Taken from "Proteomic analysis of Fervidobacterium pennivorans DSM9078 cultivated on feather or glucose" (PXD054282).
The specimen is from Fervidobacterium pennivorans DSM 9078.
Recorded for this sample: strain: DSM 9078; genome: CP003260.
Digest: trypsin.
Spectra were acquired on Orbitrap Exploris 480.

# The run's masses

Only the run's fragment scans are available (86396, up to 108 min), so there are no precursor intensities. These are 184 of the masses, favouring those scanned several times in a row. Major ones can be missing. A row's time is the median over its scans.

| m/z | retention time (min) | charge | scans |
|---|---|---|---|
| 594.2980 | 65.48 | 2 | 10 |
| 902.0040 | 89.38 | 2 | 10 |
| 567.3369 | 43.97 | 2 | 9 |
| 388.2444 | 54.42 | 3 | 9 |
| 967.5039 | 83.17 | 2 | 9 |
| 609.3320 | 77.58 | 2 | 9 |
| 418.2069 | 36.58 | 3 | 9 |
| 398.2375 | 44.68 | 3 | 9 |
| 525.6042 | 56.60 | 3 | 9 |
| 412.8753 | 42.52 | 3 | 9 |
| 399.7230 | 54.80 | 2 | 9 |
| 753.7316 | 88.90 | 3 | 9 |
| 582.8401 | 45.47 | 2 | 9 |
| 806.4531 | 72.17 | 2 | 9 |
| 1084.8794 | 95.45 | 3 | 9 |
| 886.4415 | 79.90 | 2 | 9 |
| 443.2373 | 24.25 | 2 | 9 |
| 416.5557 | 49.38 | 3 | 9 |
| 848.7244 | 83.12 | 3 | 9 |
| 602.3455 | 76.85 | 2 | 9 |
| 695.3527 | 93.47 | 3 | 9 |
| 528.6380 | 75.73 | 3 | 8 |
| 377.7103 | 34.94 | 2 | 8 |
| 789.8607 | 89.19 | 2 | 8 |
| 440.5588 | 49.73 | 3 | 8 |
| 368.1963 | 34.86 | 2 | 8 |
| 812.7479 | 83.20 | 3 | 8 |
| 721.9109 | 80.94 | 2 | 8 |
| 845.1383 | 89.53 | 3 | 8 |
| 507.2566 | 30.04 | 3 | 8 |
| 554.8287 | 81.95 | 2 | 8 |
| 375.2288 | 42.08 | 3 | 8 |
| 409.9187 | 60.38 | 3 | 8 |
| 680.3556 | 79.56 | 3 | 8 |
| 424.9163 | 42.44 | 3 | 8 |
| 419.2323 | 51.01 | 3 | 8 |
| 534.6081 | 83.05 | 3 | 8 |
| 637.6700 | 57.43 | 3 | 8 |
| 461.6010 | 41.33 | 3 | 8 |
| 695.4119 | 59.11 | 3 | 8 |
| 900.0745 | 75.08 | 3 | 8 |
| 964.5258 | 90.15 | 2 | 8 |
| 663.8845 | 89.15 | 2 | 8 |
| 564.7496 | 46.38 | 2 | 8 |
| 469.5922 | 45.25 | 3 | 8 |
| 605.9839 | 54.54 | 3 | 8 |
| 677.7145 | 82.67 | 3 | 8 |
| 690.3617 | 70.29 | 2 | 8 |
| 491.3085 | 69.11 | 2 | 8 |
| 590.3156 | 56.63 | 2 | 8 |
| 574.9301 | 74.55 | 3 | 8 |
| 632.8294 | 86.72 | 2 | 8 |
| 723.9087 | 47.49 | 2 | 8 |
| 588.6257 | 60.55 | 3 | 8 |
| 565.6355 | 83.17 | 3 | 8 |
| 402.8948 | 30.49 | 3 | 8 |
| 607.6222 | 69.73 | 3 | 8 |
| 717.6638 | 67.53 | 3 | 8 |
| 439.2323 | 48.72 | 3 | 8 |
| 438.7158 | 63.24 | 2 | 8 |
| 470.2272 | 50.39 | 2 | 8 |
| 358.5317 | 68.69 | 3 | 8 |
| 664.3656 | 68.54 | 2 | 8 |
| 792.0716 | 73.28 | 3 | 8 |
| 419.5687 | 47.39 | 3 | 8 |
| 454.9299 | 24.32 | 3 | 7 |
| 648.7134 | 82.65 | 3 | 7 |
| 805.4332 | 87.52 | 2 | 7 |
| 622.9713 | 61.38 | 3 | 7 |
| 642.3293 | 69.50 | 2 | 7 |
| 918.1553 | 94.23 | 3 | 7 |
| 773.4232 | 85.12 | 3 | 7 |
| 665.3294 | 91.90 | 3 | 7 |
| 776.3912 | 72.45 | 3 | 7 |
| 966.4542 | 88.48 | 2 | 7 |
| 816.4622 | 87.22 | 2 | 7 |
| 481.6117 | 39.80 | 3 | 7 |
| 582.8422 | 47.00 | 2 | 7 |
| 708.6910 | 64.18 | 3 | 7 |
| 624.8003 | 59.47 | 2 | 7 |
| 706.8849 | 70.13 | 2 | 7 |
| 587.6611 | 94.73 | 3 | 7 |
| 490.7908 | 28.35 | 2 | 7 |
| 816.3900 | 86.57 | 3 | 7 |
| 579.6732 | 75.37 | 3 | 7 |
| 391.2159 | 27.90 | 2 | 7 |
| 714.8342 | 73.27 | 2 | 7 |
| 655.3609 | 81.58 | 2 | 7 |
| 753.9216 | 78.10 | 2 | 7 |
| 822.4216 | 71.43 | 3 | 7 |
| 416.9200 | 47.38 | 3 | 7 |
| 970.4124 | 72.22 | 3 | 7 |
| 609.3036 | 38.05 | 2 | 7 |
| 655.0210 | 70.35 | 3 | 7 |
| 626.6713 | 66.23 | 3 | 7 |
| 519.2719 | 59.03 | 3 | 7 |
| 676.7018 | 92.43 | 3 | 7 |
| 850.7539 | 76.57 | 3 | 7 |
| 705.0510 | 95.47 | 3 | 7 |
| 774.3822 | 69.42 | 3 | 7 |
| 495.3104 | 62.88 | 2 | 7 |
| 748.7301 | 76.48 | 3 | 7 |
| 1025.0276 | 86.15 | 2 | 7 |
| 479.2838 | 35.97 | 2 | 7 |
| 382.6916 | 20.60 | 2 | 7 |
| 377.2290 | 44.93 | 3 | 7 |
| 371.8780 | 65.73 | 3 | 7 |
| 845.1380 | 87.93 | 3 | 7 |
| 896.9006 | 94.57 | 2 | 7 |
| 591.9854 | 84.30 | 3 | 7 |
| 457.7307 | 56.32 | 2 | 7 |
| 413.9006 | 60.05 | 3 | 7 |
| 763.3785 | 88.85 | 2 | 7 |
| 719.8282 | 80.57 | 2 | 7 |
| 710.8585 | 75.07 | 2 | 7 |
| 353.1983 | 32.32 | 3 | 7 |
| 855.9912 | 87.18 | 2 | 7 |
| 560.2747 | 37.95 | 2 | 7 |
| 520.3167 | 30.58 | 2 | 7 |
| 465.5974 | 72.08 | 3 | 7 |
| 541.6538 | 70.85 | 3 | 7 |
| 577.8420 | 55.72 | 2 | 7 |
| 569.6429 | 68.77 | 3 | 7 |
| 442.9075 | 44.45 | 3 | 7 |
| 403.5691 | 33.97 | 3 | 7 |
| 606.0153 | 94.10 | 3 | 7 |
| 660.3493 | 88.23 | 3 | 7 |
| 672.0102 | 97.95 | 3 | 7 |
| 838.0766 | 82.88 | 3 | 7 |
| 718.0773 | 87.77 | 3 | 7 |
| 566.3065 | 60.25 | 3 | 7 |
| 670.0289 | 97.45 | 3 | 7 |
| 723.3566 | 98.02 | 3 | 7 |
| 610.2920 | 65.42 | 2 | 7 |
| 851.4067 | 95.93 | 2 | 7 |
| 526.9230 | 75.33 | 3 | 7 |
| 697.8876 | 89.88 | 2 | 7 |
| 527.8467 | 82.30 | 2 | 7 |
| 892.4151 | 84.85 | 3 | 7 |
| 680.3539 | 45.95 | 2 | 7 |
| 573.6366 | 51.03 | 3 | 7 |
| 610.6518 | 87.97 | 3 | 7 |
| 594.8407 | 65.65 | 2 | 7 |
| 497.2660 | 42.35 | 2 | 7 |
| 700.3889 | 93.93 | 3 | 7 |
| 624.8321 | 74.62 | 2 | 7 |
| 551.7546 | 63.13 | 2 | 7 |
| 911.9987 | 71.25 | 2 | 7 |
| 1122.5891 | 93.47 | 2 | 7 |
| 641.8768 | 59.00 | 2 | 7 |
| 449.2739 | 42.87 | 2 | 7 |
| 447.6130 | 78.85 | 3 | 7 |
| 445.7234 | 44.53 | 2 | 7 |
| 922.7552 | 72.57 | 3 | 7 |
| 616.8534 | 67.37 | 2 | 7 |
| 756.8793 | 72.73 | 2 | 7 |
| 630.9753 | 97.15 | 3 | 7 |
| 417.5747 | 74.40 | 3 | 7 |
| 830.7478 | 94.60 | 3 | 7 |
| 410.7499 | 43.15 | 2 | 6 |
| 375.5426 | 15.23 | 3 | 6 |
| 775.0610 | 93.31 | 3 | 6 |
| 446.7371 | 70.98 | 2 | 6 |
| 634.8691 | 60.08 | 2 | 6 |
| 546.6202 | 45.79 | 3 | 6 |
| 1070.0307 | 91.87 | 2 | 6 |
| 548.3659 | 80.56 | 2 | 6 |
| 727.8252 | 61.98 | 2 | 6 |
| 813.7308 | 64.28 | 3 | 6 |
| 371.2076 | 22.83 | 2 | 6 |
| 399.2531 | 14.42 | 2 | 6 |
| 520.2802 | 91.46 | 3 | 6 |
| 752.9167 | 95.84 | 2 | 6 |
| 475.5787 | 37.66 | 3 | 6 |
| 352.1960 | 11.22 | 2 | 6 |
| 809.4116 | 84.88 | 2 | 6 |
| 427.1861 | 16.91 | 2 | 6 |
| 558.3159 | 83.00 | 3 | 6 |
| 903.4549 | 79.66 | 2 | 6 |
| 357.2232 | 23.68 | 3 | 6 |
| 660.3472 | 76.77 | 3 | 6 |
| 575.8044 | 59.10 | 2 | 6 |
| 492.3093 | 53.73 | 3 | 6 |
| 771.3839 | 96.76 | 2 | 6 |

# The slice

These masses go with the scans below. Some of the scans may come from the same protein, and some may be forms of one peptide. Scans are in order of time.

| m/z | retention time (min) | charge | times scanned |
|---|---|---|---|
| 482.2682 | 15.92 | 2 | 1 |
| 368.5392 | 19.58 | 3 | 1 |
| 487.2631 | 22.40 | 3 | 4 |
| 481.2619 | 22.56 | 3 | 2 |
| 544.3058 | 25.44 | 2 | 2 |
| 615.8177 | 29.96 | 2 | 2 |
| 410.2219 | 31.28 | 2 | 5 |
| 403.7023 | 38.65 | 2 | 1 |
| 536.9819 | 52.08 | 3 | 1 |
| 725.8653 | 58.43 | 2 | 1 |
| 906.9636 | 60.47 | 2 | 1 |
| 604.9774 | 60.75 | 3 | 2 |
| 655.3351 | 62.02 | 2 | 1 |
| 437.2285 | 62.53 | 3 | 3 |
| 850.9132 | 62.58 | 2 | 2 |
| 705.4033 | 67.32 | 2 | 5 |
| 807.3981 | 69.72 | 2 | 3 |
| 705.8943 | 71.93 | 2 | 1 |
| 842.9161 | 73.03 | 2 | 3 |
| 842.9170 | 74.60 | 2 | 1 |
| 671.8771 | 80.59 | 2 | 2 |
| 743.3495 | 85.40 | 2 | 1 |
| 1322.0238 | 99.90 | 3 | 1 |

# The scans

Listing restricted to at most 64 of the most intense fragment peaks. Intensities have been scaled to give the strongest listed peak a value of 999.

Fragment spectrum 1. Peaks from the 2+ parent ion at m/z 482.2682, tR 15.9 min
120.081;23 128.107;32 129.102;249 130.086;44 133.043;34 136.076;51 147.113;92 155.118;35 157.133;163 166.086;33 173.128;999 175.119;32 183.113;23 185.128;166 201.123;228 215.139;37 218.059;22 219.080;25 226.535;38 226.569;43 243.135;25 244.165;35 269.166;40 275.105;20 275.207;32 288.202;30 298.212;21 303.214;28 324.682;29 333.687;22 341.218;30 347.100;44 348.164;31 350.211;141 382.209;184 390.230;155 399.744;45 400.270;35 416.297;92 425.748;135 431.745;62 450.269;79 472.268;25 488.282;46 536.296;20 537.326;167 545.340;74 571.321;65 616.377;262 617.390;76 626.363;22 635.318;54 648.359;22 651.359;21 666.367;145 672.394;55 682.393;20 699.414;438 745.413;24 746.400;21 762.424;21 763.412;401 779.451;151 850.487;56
Top hit: TVM[+15.9949]AEIRK [very high]
Source protein: Pyridoxal 5'-phosphate synthase subunit PdxS (pdxS, H9UEX8)
Annotation: 147.113 is y1, 303.214 is y2, 416.297 is y3, 545.340 is y4, 616.377 is y5, 763.412 is y6, 382.209 is y6 2+, 431.745 is y7 2+, 201.123 is b2, 129.102 is y1-H2O, 130.086 is y1-NH3, 699.414 is y6-CH4SO, 350.211 is y6-CH4SO 2+, 399.744 is y7-CH4SO 2+, 183.113 is b2-H2O, 173.128 is a2, 450.269 is prec-CH4SO 2+, 215.139 is internal EI-CO, 219.080 is internal M[+15.9949]A, 243.135 is internal EI
Likely co-fragmented peptide: LALEHRPK [z=2] - 185.128 is b2, 244.165 is y2, 298.212 is b3, 400.270 is y3, 537.326 is y4, 666.367 is y5, 779.451 is y6, 850.487 is y7

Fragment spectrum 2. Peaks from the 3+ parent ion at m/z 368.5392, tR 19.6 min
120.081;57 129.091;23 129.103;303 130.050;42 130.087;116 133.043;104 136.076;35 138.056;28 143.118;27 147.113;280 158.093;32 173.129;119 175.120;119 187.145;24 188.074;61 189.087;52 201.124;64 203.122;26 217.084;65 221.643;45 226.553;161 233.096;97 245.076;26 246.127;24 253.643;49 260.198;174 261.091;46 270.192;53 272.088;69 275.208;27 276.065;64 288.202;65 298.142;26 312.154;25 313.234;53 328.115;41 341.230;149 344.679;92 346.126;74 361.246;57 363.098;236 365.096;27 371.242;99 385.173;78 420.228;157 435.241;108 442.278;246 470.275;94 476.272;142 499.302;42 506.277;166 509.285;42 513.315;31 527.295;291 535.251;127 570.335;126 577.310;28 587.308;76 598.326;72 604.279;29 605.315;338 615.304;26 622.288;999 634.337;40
Top hit: RIAEGAAM[+15.9949]IR [very high]
Source protein: Pyridoxal 5'-phosphate synthase subunit PdxS (pdxS, H9UEX8)
Annotation: 175.120 is y1, 288.202 is y2, 435.241 is y3, 506.277 is y4, 253.643 is y4 2+, 577.310 is y5, 634.337 is y6, 270.192 is b2, 341.230 is b3, 470.275 is b4, 527.295 is b5, 598.326 is b6, 158.093 is y1-NH3, 371.242 is y3-CH4SO, 221.643 is y4-CH4SO 2+, 513.315 is y5-CH4SO, 509.285 is b5-H2O, 313.234 is a3, 442.278 is a4, 499.302 is a5, 570.335 is a6

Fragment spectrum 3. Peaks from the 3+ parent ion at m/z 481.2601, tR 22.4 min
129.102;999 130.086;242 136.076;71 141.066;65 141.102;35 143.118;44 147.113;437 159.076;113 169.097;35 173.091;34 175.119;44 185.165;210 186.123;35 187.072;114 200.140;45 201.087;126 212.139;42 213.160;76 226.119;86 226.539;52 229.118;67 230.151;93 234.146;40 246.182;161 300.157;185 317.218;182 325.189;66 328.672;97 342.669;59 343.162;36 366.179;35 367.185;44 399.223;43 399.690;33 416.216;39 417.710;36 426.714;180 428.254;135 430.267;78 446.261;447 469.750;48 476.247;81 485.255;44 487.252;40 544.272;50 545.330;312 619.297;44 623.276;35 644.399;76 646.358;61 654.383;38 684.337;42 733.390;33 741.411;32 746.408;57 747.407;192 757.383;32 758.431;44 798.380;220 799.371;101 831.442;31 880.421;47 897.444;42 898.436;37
Top hit: TKGEAGT[-18.0106]GNVVEAVK [high]
Source protein: Pyridoxal 5'-phosphate synthase subunit PdxS (pdxS, H9UEX8)
Annotation: 147.113 is y1, 246.182 is y2, 317.218 is y3, 446.261 is y4, 545.330 is y5, 644.399 is y6, 230.151 is b2, 416.216 is b4, 487.252 is b5, 544.272 is b6, 684.337 is b8, 342.669 is b8 2+, 798.380 is b9, 399.690 is b9 2+, 897.444 is b10, 129.102 is y1-H2O, 130.086 is y1-NH3, 428.254 is y4-H2O, 741.411 is y7-NH3, 469.750 is y10-NH3 2+, 212.139 is b2-H2O, 880.421 is b10-NH3, 141.066 is internal GT[-18.0106], 159.076 is internal GE-CO, 173.091 is internal EA-CO, 186.123 is internal KG, 187.072 is internal GE, 201.087 is internal EA, 229.118 is internal VE, 300.157 is internal VEA, 399.223 is internal VVEA

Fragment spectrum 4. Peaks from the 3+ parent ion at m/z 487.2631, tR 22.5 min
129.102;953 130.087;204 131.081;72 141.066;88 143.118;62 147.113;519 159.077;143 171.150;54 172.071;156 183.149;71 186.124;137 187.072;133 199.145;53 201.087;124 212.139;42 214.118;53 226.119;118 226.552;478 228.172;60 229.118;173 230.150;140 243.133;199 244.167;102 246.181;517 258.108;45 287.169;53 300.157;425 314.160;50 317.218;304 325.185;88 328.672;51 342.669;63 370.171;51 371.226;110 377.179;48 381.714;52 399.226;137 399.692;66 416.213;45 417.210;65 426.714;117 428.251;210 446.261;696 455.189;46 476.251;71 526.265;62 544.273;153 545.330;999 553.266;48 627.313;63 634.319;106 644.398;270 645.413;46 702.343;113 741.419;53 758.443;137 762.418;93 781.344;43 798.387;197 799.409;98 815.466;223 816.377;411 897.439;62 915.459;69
Against scan 3, this peptide measures about 18.01 Da heavier. Recurring here: scan 3's b4, b6, y1, y2, y3, y4, y5 and y6. Moved by the same mass: scan 3's b8 to 702.343, b9 to 816.377, b10 to 915.459.
Top hit: TKGEAGTGNVVEAVK [very high]
Source protein: Pyridoxal 5'-phosphate synthase subunit PdxS (pdxS, H9UEX8)
Annotation: 147.113 is y1, 246.181 is y2, 317.218 is y3, 446.261 is y4, 545.330 is y5, 644.398 is y6, 758.443 is y7, 815.466 is y8, 230.150 is b2, 287.169 is b3, 416.213 is b4, 544.273 is b6, 702.343 is b8, 816.377 is b9, 915.459 is b10, 129.102 is y1-H2O, 130.087 is y1-NH3, 228.172 is y2-H2O, 428.251 is y4-H2O, 741.419 is y7-NH3, 399.226 is y8-H2O 2+, 212.139 is b2-H2O, 526.265 is b6-H2O, 627.313 is b7-H2O, 314.160 is b7-H2O 2+, 342.669 is b8-H2O 2+, 399.692 is b9-H2O 2+, 897.439 is b10-H2O, 131.081 is internal GT-CO, 141.066 is internal GT-H2O, 159.077 is internal GT, 171.150 is internal VV-CO, 172.071 is internal GN, 186.124 is internal KG, 187.072 is internal GE, 199.145 is internal VV, 201.087 is internal EA, 214.118 is internal NV, 229.118 is internal VE, 258.108 is internal GEA, 300.157 is internal VEA

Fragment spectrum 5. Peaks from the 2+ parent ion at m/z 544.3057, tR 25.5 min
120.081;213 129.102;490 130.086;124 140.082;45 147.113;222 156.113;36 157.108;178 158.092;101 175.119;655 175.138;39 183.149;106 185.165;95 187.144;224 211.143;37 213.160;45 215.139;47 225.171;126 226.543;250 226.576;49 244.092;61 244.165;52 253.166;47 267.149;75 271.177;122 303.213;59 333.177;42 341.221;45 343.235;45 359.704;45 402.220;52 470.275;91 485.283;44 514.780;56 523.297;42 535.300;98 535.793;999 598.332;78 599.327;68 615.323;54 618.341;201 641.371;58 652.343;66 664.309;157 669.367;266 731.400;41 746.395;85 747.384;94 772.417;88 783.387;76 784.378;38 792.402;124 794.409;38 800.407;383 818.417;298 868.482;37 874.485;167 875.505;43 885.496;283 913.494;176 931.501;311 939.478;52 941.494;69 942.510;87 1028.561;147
Compared with scan 2, this peptide measures about 16.00 Da lighter. Recurring here: that scan's b4, b6 and y1. Shifted by that mass: scan 2's y6 to 618.341.
Top hit: RIAEGAAMIR [very high]
Source protein: Pyridoxal 5'-phosphate synthase subunit PdxS (pdxS, H9UEX8)
Annotation: 175.119 is y1, 618.341 is y6, 747.384 is y7, 818.417 is y8, 931.501 is y9, 470.275 is b4, 598.332 is b6, 669.367 is b7, 800.407 is b8, 913.494 is b9, 157.108 is y1-H2O, 158.092 is y1-NH3, 271.177 is y2-NH3, 402.220 is y3-NH3, 253.166 is b2-NH3, 652.343 is b7-NH3, 783.387 is b8-NH3, 641.371 is a7, 772.417 is a8, 885.496 is a9, 535.300 is prec-H2O 2+, 535.793 is prec-NH3 2+

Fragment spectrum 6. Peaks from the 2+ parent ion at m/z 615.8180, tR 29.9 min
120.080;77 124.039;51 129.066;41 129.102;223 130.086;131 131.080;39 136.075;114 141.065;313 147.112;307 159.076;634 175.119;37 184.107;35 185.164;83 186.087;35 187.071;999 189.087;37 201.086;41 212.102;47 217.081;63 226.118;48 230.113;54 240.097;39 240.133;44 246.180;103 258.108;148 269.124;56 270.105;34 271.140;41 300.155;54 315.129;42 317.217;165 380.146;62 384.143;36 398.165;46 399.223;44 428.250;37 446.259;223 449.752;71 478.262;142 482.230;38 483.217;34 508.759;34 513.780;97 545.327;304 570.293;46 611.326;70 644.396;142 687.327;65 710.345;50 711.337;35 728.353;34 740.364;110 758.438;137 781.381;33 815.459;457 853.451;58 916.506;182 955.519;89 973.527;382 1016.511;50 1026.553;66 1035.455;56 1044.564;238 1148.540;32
Compared with scan 4, the neutral mass is about 229.15 Da lighter. Shared peaks include scan 4's y1, y2, y3, y4, y5, y6, y7 and y8. Moved by the same mass: scan 4's b4 to 187.071 (b2 here), b6 to 315.129 (b4 here).
Top hit: GEAGTGNVVEAVK [very high]
Source protein: Pyridoxal 5'-phosphate synthase subunit PdxS (pdxS, H9UEX8)
Annotation: 147.112 is y1, 246.180 is y2, 317.217 is y3, 446.259 is y4, 545.327 is y5, 644.396 is y6, 758.438 is y7, 815.459 is y8, 916.506 is y9, 973.527 is y10, 1044.564 is y11, 187.071 is b2, 258.108 is b3, 315.129 is b4, 129.102 is y1-H2O, 130.086 is y1-NH3, 428.250 is y4-H2O, 399.223 is y8-H2O 2+, 449.752 is y9-H2O 2+, 955.519 is y10-H2O, 478.262 is y10-H2O 2+, 1026.553 is y11-H2O, 513.780 is y11-H2O 2+, 240.097 is b3-H2O, 398.165 is b5-H2O, 159.076 is a2, 230.113 is a3, 129.066 is internal AG, 201.086 is internal EA, 271.140 is internal GNV, 300.155 is internal VEA

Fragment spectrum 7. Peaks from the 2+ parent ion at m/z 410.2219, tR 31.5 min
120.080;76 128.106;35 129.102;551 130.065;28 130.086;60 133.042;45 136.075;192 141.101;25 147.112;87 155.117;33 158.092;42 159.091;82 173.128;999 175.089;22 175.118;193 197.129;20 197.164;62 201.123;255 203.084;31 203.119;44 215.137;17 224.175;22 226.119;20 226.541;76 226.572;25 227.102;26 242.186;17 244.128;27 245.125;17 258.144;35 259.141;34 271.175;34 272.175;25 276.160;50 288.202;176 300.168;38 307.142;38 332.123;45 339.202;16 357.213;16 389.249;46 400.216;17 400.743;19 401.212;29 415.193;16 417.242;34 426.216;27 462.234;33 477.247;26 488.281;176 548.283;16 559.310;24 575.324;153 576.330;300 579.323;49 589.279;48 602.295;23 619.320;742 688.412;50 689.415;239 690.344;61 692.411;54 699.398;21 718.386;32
Top hit: TVMAEIR [very high]
Source protein: Pyridoxal 5'-phosphate synthase subunit PdxS (pdxS, H9UEX8)
Annotation: 175.118 is y1, 288.202 is y2, 417.242 is y3, 488.281 is y4, 619.320 is y5, 718.386 is y6, 201.123 is b2, 158.092 is y1-NH3, 271.175 is y2-NH3, 400.216 is y3-NH3, 602.295 is y5-NH3, 173.128 is a2, 401.212 is prec-H2O 2+, 175.089 is internal MA-CO, 203.084 is internal MA

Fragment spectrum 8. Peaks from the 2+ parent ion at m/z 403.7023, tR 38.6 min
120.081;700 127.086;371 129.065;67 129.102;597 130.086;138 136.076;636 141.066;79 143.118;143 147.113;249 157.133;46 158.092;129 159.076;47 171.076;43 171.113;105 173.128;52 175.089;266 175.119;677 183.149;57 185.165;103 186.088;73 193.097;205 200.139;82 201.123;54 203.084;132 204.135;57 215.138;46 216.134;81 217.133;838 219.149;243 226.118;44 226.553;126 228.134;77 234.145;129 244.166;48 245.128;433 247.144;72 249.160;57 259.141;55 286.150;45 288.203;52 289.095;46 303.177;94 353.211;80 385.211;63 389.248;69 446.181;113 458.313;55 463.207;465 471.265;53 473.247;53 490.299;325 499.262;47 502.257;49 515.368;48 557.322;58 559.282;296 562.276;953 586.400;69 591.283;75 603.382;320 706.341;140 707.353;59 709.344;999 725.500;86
Top hit: PFVC[+57.0215]GAR [very high]
Source protein: Pyridoxal 5'-phosphate synthase subunit PdxS (pdxS, H9UEX8)
Annotation: 175.119 is y1, 303.177 is y3, 463.207 is y4, 562.276 is y5, 709.344 is y6, 245.128 is b2, 158.092 is y1-NH3, 286.150 is y3-NH3, 446.181 is y4-NH3, 217.133 is a2, 129.065 is internal GA, 219.149 is internal FV-CO, 247.144 is internal FV, 289.095 is internal C[+57.0215]GA, 120.081 is immonium F

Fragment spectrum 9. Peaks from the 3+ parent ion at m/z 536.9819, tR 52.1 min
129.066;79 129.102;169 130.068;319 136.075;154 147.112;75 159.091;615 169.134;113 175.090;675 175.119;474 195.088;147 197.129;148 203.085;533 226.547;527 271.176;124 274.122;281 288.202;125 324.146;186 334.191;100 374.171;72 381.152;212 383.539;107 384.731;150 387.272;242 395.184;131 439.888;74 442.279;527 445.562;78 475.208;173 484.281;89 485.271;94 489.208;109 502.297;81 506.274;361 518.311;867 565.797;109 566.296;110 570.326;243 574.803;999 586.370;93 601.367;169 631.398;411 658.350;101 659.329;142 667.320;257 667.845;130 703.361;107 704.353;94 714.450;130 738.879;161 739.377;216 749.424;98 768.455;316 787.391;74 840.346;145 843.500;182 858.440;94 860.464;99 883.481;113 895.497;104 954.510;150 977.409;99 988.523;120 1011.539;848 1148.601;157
Top hit: AKEIGAPVELVQQVK [high]
Source protein: Pyridoxal 5'-phosphate synthase subunit PdxS (pdxS, H9UEX8)
Annotation: 147.112 is y1, 502.297 is y4, 601.367 is y5, 714.450 is y6, 843.500 is y7, 570.326 is b6, 334.191 is b7 2+, 895.497 is b9, 129.102 is y1-H2O, 485.271 is y4-NH3, 749.424 is b8-NH3

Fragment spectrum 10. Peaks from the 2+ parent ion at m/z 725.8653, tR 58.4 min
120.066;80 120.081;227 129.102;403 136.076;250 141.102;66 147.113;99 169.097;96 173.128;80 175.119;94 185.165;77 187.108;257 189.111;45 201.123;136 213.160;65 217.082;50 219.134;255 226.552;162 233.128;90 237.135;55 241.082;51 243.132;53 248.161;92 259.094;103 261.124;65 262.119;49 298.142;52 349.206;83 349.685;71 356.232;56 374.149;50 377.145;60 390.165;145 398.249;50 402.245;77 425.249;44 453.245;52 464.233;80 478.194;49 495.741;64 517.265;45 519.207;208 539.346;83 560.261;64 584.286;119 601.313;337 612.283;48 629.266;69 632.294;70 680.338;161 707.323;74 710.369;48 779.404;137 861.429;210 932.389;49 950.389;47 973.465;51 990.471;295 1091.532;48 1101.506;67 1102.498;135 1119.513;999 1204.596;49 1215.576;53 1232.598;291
Top hit: KVQNMPYEEIVT [very high]
Source protein: Pyridoxal 5'-phosphate synthase subunit PdxS (pdxS, H9UEX8)
Annotation: 120.066 is y1, 219.134 is y2, 356.232 is b3, 601.313 is b5, 349.685 is b6 2+, 861.429 is b7, 990.471 is b8, 495.741 is b8 2+, 1119.513 is b9, 560.261 is b9 2+, 1232.598 is b10, 201.123 is y2-H2O, 453.245 is b4-NH3, 584.286 is b5-NH3, 1101.506 is b9-H2O, 1102.498 is b9-NH3, 1215.576 is b10-NH3, 1204.596 is a10, 185.165 is internal IV-CO, 213.160 is internal IV, 233.128 is internal PY-CO, 241.082 is internal EE-H2O, 243.132 is internal EI, 259.094 is internal EE, 261.124 is internal PY, 374.149 is internal QNM, 390.165 is internal PYE, 519.207 is internal PYEE, 632.294 is internal PYEEI, 136.076 is immonium Y

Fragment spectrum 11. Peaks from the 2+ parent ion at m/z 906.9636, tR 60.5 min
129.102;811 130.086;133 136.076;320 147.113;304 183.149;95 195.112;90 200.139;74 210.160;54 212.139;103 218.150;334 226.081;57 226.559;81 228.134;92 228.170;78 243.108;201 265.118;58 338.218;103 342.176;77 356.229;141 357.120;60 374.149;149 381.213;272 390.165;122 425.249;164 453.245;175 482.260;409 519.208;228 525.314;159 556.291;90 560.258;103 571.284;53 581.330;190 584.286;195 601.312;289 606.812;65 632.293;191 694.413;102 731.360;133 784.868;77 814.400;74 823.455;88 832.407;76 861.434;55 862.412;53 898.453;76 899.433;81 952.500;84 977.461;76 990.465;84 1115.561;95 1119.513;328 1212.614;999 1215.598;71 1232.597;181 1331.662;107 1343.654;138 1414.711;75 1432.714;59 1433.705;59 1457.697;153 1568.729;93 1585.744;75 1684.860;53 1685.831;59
Against scan 10, the neutral mass is about 362.20 Da heavier. Recurring here: that scan's b3, b5, b7, b8, b9, b9 2+ and b10. Shifted by that mass: scan 10's y1 to 482.260 (y4 here), y2 to 581.330 (y5 here).
Top hit: KVQNMPYEEIVTYAK [very high]
Source protein: Pyridoxal 5'-phosphate synthase subunit PdxS (pdxS, H9UEX8)
Annotation: 147.113 is y1, 218.150 is y2, 381.213 is y3, 482.260 is y4, 581.330 is y5, 694.413 is y6, 823.455 is y7, 952.500 is y8, 1115.561 is y9, 1212.614 is y10, 606.812 is y10 2+, 1343.654 is y11, 1457.697 is y12, 1585.744 is y13, 228.170 is b2, 356.229 is b3, 601.312 is b5, 861.434 is b7, 990.465 is b8, 1119.513 is b9, 560.258 is b9 2+, 1232.597 is b10, 1331.662 is b11, 1432.714 is b12, 129.102 is y1-H2O, 130.086 is y1-NH3, 200.139 is y2-H2O, 1568.729 is y13-NH3, 784.868 is y13-NH3 2+, 210.160 is b2-H2O, 338.218 is b3-H2O, 453.245 is b4-NH3, 584.286 is b5-NH3, 1414.711 is b12-H2O, 898.453 is prec-NH3 2+, 228.134 is internal VQ, 243.108 is internal QN, 265.118 is internal TY, 342.176 is internal VQN, 374.149 is internal QNM, 390.165 is internal PYE, 519.208 is internal PYEE, 632.293 is internal PYEEI, 731.360 is internal PYEEIV, 136.076 is immonium Y, 1433.705 is b12 isotope

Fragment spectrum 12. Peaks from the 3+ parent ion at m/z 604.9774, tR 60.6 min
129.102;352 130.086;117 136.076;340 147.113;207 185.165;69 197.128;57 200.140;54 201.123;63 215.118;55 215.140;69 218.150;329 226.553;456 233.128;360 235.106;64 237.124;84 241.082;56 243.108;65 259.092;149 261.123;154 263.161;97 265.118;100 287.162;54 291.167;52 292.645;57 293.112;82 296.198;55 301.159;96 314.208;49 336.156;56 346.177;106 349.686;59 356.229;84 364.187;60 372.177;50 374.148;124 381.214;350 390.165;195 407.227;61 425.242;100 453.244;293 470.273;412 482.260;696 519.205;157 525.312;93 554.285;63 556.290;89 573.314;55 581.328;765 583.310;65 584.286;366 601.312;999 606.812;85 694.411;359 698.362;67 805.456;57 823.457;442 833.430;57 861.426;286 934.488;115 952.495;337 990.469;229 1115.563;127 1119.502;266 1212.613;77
Same neutral mass as scan 11, in a different charge state and at about the same time. Shared peaks include scan 11's y4, y5, y6, y7, y8, y9, y10 and y10 2+.
Top hit: KVQNMPYEEIVTYAK [very high]
Source protein: Pyridoxal 5'-phosphate synthase subunit PdxS (pdxS, H9UEX8)
Annotation: 147.113 is y1, 218.150 is y2, 381.214 is y3, 482.260 is y4, 581.328 is y5, 291.167 is y5 2+, 694.411 is y6, 823.457 is y7, 952.495 is y8, 1115.563 is y9, 1212.613 is y10, 606.812 is y10 2+, 356.229 is b3, 470.273 is b4, 601.312 is b5, 301.159 is b5 2+, 698.362 is b6, 349.686 is b6 2+, 861.426 is b7, 990.469 is b8, 1119.502 is b9, 129.102 is y1-H2O, 130.086 is y1-NH3, 200.140 is y2-H2O, 201.123 is y2-NH3, 364.187 is y3-NH3, 934.488 is y8-H2O, 453.244 is b4-NH3, 584.286 is b5-NH3, 292.645 is b5-NH3 2+, 573.314 is a5, 833.430 is a7, 233.128 is internal PY-CO, 235.106 is internal YA, 237.124 is internal TY-CO, 241.082 is internal EE-H2O, 243.108 is internal QN, 259.092 is internal EE, 261.123 is internal PY, 265.118 is internal TY, 293.112 is internal YE, 296.198 is internal IVT-H2O, 314.208 is internal IVT, 336.156 is internal TYA, 372.177 is internal EEI, 374.148 is internal QNM, 390.165 is internal PYE, 519.205 is internal PYEE, 136.076 is immonium Y

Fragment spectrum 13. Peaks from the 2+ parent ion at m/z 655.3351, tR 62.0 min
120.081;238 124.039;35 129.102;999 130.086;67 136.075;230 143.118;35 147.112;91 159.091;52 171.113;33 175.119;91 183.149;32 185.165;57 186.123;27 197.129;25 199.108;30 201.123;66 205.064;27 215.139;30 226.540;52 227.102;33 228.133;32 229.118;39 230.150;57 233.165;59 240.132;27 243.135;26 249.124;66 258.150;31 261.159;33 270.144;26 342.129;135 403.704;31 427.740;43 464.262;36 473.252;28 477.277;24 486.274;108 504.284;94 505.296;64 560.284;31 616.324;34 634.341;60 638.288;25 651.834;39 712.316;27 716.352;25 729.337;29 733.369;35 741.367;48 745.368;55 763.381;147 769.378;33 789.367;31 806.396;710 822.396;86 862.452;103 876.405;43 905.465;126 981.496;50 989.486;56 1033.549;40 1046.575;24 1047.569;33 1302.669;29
Top hit: EFKVPFVC[+57.0215]GAR [very low]
Source protein: Pyridoxal 5'-phosphate synthase subunit PdxS (pdxS, H9UEX8), if the peptide is right
Annotation: 175.119 is y1, 806.396 is y7, 403.704 is y7 2+, 905.465 is y8, 1033.549 is y9, 504.284 is b4, 789.367 is y7-NH3, 486.274 is b4-H2O, 989.486 is b8-H2O, 249.124 is a2, 120.081 is immonium F

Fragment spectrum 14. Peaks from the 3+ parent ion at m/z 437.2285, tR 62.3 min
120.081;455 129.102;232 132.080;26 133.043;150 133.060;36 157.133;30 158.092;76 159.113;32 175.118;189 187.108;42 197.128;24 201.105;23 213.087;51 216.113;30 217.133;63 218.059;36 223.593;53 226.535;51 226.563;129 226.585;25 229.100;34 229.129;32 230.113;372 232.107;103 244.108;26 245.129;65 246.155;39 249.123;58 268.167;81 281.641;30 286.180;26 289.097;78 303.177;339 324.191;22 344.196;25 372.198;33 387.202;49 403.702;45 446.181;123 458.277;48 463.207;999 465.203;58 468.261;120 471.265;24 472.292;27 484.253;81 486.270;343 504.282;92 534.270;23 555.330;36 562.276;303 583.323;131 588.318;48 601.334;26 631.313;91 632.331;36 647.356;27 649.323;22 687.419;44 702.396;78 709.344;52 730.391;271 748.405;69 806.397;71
Compared with scan 8, this peptide measures about 503.27 Da heavier. Recurring here: that scan's y1, y3, y4, y5 and y6. Shifted by that mass: scan 8's b2 to 748.405 (b6 here).
Top hit: EFKVPFVC[+57.0215]GAR [very high]
Source protein: Pyridoxal 5'-phosphate synthase subunit PdxS (pdxS, H9UEX8)
Annotation: 175.118 is y1, 246.155 is y2, 303.177 is y3, 463.207 is y4, 232.107 is y4 2+, 562.276 is y5, 281.641 is y5 2+, 709.344 is y6, 806.397 is y7, 403.702 is y7 2+, 504.282 is b4, 601.334 is b5, 748.405 is b6, 158.092 is y1-NH3, 229.129 is y2-NH3, 446.181 is y4-NH3, 223.593 is y4-NH3 2+, 387.202 is b3-H2O, 486.270 is b4-H2O, 583.323 is b5-H2O, 730.391 is b6-H2O, 249.123 is a2, 197.128 is internal VP, 217.133 is internal PF-CO, 218.059 is internal C[+57.0215]G, 245.129 is internal PF, 289.097 is internal C[+57.0215]GA, 344.196 is internal VPF, 472.292 is internal FKVP, 120.081 is immonium F, 133.043 is immonium C(cam)

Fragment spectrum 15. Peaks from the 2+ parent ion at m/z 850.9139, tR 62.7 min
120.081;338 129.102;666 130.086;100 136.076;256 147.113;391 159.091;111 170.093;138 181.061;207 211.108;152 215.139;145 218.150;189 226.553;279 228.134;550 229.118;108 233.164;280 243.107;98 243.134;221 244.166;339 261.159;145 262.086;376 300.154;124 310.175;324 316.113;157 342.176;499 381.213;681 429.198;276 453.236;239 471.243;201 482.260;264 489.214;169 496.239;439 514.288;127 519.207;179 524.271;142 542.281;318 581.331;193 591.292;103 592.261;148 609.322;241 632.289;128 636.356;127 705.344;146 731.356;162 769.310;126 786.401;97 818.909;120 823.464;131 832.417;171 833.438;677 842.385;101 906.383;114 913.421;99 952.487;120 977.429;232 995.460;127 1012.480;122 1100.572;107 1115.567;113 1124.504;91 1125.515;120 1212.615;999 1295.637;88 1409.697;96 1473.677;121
Against scan 12, the neutral mass is about 112.10 Da lighter. The peaks in common include scan 12's y2, y3, y4, y5, y7, y8, y9 and y10. Moved by the same mass: scan 12's b5 to 489.214 (b4 here).
Top hit: VQNM[+15.9949]PYEEIVTYAK [very high]
Source protein: Pyridoxal 5'-phosphate synthase subunit PdxS (pdxS, H9UEX8)
Annotation: 147.113 is y1, 218.150 is y2, 381.213 is y3, 482.260 is y4, 581.331 is y5, 823.464 is y7, 952.487 is y8, 1115.567 is y9, 1212.615 is y10, 1473.677 is y12, 228.134 is b2, 342.176 is b3, 489.214 is b4, 129.102 is y1-H2O, 130.086 is y1-NH3, 1409.697 is y12-CH4SO, 211.108 is b2-NH3, 818.909 is prec-CH4SO 2+, 842.385 is prec-NH3 2+, 471.243 is internal EEIV, 519.207 is internal PYEE, 632.289 is internal PYEEI, 731.356 is internal PYEEIV, 136.076 is immonium Y

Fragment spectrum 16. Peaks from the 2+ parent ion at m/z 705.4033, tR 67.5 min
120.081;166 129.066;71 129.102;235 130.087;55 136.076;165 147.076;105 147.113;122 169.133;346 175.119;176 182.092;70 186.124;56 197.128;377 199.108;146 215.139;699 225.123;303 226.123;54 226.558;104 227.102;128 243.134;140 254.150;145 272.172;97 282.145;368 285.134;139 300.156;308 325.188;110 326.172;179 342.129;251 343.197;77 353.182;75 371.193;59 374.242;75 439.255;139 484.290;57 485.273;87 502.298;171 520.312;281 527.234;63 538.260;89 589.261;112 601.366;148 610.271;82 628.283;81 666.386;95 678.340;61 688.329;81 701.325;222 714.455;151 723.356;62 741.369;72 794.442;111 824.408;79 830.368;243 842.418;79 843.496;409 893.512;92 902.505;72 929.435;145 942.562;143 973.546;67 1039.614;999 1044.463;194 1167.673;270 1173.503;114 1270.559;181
Compared with scan 9, this peptide measures about 199.13 Da lighter. Shared peaks include scan 9's y1, y4, y5, y6 and y7. Shifted by that mass: that scan's b6 to 371.193 (b4 here).
Top hit: EIGAPVELVQQVK [very high]
Source protein: Pyridoxal 5'-phosphate synthase subunit PdxS (pdxS, H9UEX8)
Annotation: 147.113 is y1, 374.242 is y3, 502.298 is y4, 601.366 is y5, 714.455 is y6, 843.496 is y7, 942.562 is y8, 1039.614 is y9, 520.312 is y9 2+, 1167.673 is y11, 243.134 is b2, 300.156 is b3, 371.193 is b4, 129.102 is y1-H2O, 130.087 is y1-NH3, 484.290 is y4-H2O, 485.273 is y4-NH3, 225.123 is b2-H2O, 282.145 is b3-H2O, 353.182 is b4-H2O, 678.340 is b7-H2O, 215.139 is a2, 343.197 is a4, 129.066 is internal GA, 169.133 is internal PV-CO, 197.128 is internal PV, 325.188 is internal GAPV, 326.172 is internal PVE, 439.255 is internal PVEL, 666.386 is internal PVELVQ
Likely co-fragmented peptide: FHNGATLTPEDVEYSFER [z=3] - 175.119 is y1, 285.134 is b2, 527.234 is b5, 538.260 is y4, 628.283 is b6, 701.325 is y5, 741.369 is b7, 830.368 is y6, 842.418 is b8, 929.435 is y7, 1044.463 is y8, 1173.503 is y9, 1270.559 is y10

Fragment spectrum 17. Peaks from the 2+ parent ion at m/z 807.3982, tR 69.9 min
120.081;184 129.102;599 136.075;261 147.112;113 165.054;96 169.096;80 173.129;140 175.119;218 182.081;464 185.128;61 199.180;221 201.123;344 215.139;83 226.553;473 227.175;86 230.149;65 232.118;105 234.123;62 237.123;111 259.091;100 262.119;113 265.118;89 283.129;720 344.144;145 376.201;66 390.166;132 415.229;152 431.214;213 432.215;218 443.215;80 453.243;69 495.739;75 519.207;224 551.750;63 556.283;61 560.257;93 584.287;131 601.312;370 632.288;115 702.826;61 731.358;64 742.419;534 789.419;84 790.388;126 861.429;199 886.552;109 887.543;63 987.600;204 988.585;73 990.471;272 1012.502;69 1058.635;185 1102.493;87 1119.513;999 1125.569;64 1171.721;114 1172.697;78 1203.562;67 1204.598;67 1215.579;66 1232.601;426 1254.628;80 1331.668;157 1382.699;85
Against scan 10, the neutral mass is about 163.07 Da heavier. The peaks in common include scan 10's b5, b7, b8, b8 2+, b9, b9 2+ and b10. Moved by the same mass, divided by the ion's charge: scan 10's b6 2+ to 431.214 (b7 2+ here), y1 to 283.129 (y2 here).
Top hit: KVQNMPYEEIVTY [very high]
Source protein: Pyridoxal 5'-phosphate synthase subunit PdxS (pdxS, H9UEX8)
Annotation: 182.081 is y1, 283.129 is y2, 601.312 is b5, 861.429 is b7, 431.214 is b7 2+, 990.471 is b8, 495.739 is b8 2+, 1119.513 is b9, 560.257 is b9 2+, 1232.601 is b10, 1331.668 is b11, 265.118 is y2-H2O, 453.243 is b4-NH3, 584.287 is b5-NH3, 1102.493 is b9-NH3, 551.750 is b9-NH3 2+, 1215.579 is b10-NH3, 1204.598 is a10, 173.129 is internal VT-CO, 201.123 is internal VT, 259.091 is internal EE, 390.166 is internal PYE, 519.207 is internal PYEE, 632.288 is internal PYEEI, 731.358 is internal PYEEIV, 136.075 is immonium Y

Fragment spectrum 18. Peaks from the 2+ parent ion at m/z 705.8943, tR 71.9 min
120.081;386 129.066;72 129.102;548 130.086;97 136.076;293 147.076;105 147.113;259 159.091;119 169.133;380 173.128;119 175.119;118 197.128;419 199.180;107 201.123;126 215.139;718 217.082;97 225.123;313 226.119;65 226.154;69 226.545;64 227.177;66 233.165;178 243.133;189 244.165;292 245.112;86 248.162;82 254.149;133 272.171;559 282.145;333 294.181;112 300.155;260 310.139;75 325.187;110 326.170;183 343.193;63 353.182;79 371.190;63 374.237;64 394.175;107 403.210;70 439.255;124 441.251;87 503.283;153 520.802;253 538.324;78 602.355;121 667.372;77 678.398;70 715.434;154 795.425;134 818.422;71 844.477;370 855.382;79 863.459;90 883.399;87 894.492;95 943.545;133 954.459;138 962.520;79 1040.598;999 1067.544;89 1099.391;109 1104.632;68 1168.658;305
Against scan 16, this peptide measures about 0.98 Da heavier. Recurring here: scan 16's b2, b3, b4, y1 and y3. Shifted by that mass: scan 16's y4 to 503.283, y5 to 602.355, y6 to 715.434, y7 to 844.477, y8 to 943.545.
Top hit: EIGAPVELVQ[+0.9840]QVK [high]; EIGAPVELVQQ[+0.9840]VK [very low]
These differ only in where the modification sits.
Source protein: Pyridoxal 5'-phosphate synthase subunit PdxS (pdxS, H9UEX8)
Annotation (first sequence): 147.113 is y1, 374.237 is y3, 503.283 is y4, 602.355 is y5, 715.434 is y6, 844.477 is y7, 943.545 is y8, 1040.598 is y9, 520.802 is y9 2+, 1168.658 is y11, 243.133 is b2, 300.155 is b3, 371.190 is b4, 129.102 is y1-H2O, 130.086 is y1-NH3, 225.123 is b2-H2O, 282.145 is b3-H2O, 353.182 is b4-H2O, 215.139 is a2, 129.066 is internal GA, 169.133 is internal PV-CO, 197.128 is internal PV, 226.119 is internal GAP, 325.187 is internal GAPV, 326.170 is internal PVE, 439.255 is internal PVEL, 538.324 is internal PVELV

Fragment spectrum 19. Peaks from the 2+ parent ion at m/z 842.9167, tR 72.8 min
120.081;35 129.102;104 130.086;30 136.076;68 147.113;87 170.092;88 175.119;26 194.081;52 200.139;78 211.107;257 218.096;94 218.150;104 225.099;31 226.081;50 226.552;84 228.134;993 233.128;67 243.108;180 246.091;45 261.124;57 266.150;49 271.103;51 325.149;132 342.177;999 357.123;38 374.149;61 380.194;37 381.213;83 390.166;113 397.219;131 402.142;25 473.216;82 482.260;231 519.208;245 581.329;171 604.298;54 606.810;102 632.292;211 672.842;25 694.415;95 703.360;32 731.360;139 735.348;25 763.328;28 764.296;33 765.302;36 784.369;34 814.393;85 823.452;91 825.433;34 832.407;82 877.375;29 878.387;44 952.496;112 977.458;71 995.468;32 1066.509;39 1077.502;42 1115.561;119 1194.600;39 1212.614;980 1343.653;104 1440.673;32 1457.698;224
Compared with scan 15, the neutral mass is about 15.99 Da lighter. Recurring here: that scan's y2, y3, y4, y5, y7, y8, y9 and y10. Moved by the same mass: scan 15's b4 to 473.216, y12 to 1457.698.
Top hit: VQNMPYEEIVTYAK [very high]
Source protein: Pyridoxal 5'-phosphate synthase subunit PdxS (pdxS, H9UEX8)
Annotation: 147.113 is y1, 218.150 is y2, 381.213 is y3, 482.260 is y4, 581.329 is y5, 694.415 is y6, 823.452 is y7, 952.496 is y8, 1115.561 is y9, 1212.614 is y10, 606.810 is y10 2+, 1343.653 is y11, 1457.698 is y12, 228.134 is b2, 342.177 is b3, 473.216 is b4, 129.102 is y1-H2O, 130.086 is y1-NH3, 1194.600 is y10-H2O, 1440.673 is y12-NH3, 784.369 is y13-H2O 2+, 211.107 is b2-NH3, 325.149 is b3-NH3, 200.139 is a2, 218.096 is internal NM-CO, 233.128 is internal PY-CO, 243.108 is internal QN, 246.091 is internal NM, 261.124 is internal PY, 374.149 is internal QNM, 390.166 is internal PYE, 519.208 is internal PYEE, 632.292 is internal PYEEI, 731.360 is internal PYEEIV, 136.076 is immonium Y

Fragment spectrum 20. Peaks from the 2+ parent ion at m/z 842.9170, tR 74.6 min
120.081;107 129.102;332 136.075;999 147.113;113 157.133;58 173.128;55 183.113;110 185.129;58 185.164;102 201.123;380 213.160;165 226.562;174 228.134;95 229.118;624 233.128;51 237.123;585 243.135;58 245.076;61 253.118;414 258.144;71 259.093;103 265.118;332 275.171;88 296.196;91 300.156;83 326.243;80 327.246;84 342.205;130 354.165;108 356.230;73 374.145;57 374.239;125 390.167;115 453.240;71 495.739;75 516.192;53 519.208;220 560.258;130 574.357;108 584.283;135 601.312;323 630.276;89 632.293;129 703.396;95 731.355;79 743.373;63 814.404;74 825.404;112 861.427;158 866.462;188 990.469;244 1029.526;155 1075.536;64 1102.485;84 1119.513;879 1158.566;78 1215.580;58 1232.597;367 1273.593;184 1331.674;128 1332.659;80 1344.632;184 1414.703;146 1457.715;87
Against scan 17, the neutral mass is about 71.04 Da heavier. The peaks in common include that scan's b5, b7, b8, b8 2+, b9, b9 2+, b10 and b11. Moved by the same mass: that scan's y1 to 253.118 (y2 here), y2 to 354.165 (y3 here).
Top hit: KVQNMPYEEIVTYA [very high]
Source protein: Pyridoxal 5'-phosphate synthase subunit PdxS (pdxS, H9UEX8)
Annotation: 253.118 is y2, 354.165 is y3, 356.230 is b3, 601.312 is b5, 861.427 is b7, 990.469 is b8, 495.739 is b8 2+, 1119.513 is b9, 560.258 is b9 2+, 1232.597 is b10, 1331.674 is b11, 584.283 is b5-NH3, 1102.485 is b9-NH3, 1414.703 is b12-H2O, 173.128 is internal VT-CO, 183.113 is internal VT-H2O, 185.164 is internal IV-CO, 201.123 is internal VT, 213.160 is internal IV, 228.134 is internal VQ, 237.123 is internal TY-CO, 243.135 is internal EI, 259.093 is internal EE, 265.118 is internal TY, 342.205 is internal EIV, 390.167 is internal PYE, 519.208 is internal PYEE, 632.293 is internal PYEEI, 136.075 is immonium Y

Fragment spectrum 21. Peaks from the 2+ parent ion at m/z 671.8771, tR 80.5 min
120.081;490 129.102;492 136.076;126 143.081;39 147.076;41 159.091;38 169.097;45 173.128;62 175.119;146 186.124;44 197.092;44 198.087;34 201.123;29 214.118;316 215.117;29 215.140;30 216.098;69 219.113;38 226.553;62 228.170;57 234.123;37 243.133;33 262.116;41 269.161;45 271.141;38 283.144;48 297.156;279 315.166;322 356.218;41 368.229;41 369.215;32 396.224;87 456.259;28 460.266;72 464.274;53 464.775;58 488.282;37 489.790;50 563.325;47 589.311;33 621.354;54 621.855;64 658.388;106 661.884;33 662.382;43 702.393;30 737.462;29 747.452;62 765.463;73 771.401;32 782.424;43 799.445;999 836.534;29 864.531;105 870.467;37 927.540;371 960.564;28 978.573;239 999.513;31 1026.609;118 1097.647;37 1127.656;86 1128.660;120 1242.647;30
Top hit: ELGRLPVVNFAAG [high]
Source protein: Pyridoxal 5'-phosphate synthase subunit PdxS (pdxS, H9UEX8)
Annotation: 147.076 is y2, 243.133 is b2, 456.259 is b4, 765.463 is b7, 864.531 is b8, 978.573 is b9, 489.790 is b9 2+, 563.325 is b10 2+, 870.467 is y9-NH3, 747.452 is b7-H2O, 960.564 is b9-H2O, 215.140 is a2, 737.462 is a7, 836.534 is a8, 120.081 is immonium F

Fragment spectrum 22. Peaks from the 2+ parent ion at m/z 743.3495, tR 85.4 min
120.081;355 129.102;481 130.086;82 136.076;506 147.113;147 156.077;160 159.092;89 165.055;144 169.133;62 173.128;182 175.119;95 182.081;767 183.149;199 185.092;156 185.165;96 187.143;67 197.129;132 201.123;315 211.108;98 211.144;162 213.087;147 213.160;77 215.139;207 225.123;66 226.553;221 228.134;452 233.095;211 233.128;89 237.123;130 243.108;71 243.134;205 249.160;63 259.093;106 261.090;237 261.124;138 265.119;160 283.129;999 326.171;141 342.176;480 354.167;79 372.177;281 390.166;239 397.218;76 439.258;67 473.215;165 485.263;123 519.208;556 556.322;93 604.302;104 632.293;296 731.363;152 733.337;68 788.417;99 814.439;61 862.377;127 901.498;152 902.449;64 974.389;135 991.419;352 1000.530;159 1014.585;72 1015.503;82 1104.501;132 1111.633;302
Relative to scan 17, the neutral mass is about 128.10 Da lighter. Shared peaks include that scan's y1 and y2. Moved by the same mass: scan 17's b5 to 473.215 (b4 here), b7 to 733.337 (b6 here), b8 to 862.377 (b7 here), b9 to 991.419 (b8 here), b10 to 1104.501 (b9 here).
Top hit: VQNMPYEEIVTY [very high]
Source protein: Pyridoxal 5'-phosphate synthase subunit PdxS (pdxS, H9UEX8)
Annotation: 182.081 is y1, 283.129 is y2, 228.134 is b2, 342.176 is b3, 473.215 is b4, 733.337 is b6, 862.377 is b7, 991.419 is b8, 1104.501 is b9, 265.119 is y2-H2O, 211.108 is b2-NH3, 974.389 is b8-NH3, 354.167 is internal EEI-H2O, 372.177 is internal EEI, 390.166 is internal PYE, 519.208 is internal PYEE, 632.293 is internal PYEEI, 731.363 is internal PYEEIV, 136.076 is immonium Y

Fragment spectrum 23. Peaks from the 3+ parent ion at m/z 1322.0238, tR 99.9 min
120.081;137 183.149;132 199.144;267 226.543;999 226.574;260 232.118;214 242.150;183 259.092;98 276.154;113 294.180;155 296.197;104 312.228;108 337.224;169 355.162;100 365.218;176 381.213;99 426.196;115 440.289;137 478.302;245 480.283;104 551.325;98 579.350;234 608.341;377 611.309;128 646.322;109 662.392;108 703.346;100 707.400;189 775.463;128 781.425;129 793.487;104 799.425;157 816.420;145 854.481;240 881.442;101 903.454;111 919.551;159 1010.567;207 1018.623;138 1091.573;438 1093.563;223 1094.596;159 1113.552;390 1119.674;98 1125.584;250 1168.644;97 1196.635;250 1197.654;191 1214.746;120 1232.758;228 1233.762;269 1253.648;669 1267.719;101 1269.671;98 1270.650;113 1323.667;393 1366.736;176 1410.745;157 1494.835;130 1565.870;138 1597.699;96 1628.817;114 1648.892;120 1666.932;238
Top hit: ELGRLPVVNFAAGGIATPADAALMMMLGADGVFVGSGIFK [high]
Source protein: Pyridoxal 5'-phosphate synthase subunit PdxS (pdxS, H9UEX8)
Annotation: 294.180 is y2, 551.325 is y5, 608.341 is y6, 707.400 is y7, 854.481 is y8, 1010.567 is y10, 1125.584 is y11, 1196.635 is y12, 1253.648 is y13, 1366.736 is y14, 1628.817 is y16, 1267.719 is b12, 1494.835 is b15, 1565.870 is b16, 1666.932 is b17, 1168.644 is b24 2+, 1648.892 is b17-H2O, 1094.596 is b23-NH3 2+, 242.150 is internal GIA, 296.197 is internal PVV, 355.162 is internal PADA, 426.196 is internal PADAA, 120.081 is immonium F

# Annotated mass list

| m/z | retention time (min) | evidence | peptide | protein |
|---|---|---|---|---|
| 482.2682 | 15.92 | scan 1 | TVM[+15.9949]AEIRK | pdxS |
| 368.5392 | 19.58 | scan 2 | RIAEGAAM[+15.9949]IR | pdxS |
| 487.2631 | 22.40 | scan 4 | TKGEAGTGNVVEAVK | pdxS |
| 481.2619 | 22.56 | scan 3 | TKGEAGT[-18.0106]GNVVEAVK | pdxS |
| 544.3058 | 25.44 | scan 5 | RIAEGAAMIR | pdxS |
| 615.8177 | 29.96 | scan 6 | GEAGTGNVVEAVK | pdxS |
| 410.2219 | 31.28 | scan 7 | TVMAEIR | pdxS |
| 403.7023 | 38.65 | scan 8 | PFVC[+57.0215]GAR | pdxS |
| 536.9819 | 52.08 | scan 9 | AKEIGAPVELVQQVK | pdxS |
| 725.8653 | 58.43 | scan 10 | KVQNMPYEEIVT | pdxS |
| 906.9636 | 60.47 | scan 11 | KVQNMPYEEIVTYAK | pdxS |
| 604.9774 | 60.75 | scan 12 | KVQNMPYEEIVTYAK | pdxS |
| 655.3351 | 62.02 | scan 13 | EFKVPFVC[+57.0215]GAR (only a guess) | pdxS, if the peptide is right |
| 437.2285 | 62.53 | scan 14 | EFKVPFVC[+57.0215]GAR | pdxS |
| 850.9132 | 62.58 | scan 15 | VQNM[+15.9949]PYEEIVTYAK | pdxS |
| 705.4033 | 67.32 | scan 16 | EIGAPVELVQQVK | pdxS |
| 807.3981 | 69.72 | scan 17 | KVQNMPYEEIVTY | pdxS |
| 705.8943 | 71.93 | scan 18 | EIGAPVELVQ[+0.9840]QVK (site uncertain) | pdxS |
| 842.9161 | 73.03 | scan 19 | VQNMPYEEIVTYAK | pdxS |
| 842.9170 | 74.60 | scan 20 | KVQNMPYEEIVTYA | pdxS |
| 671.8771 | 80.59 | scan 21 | ELGRLPVVNFAAG | pdxS |
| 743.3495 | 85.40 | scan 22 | VQNMPYEEIVTY | pdxS |
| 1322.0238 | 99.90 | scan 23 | ELGRLPVVNFAAGGIATPADAALMMMLGADGVFVGSGIFK | pdxS |

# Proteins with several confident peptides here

- Scans 1, 2, 3, 4, 5, 6, 7, 8, 9, 10, 11, 12, 14, 15, 16, 17, 18, 19, 20, 21, 22 and 23: 17 peptides of Pyridoxal 5'-phosphate synthase subunit PdxS (pdxS, H9UEX8). These scans cover residues 119-129, 137-161 and 165-239 of its 291 residues. Scan 13 may belong here too.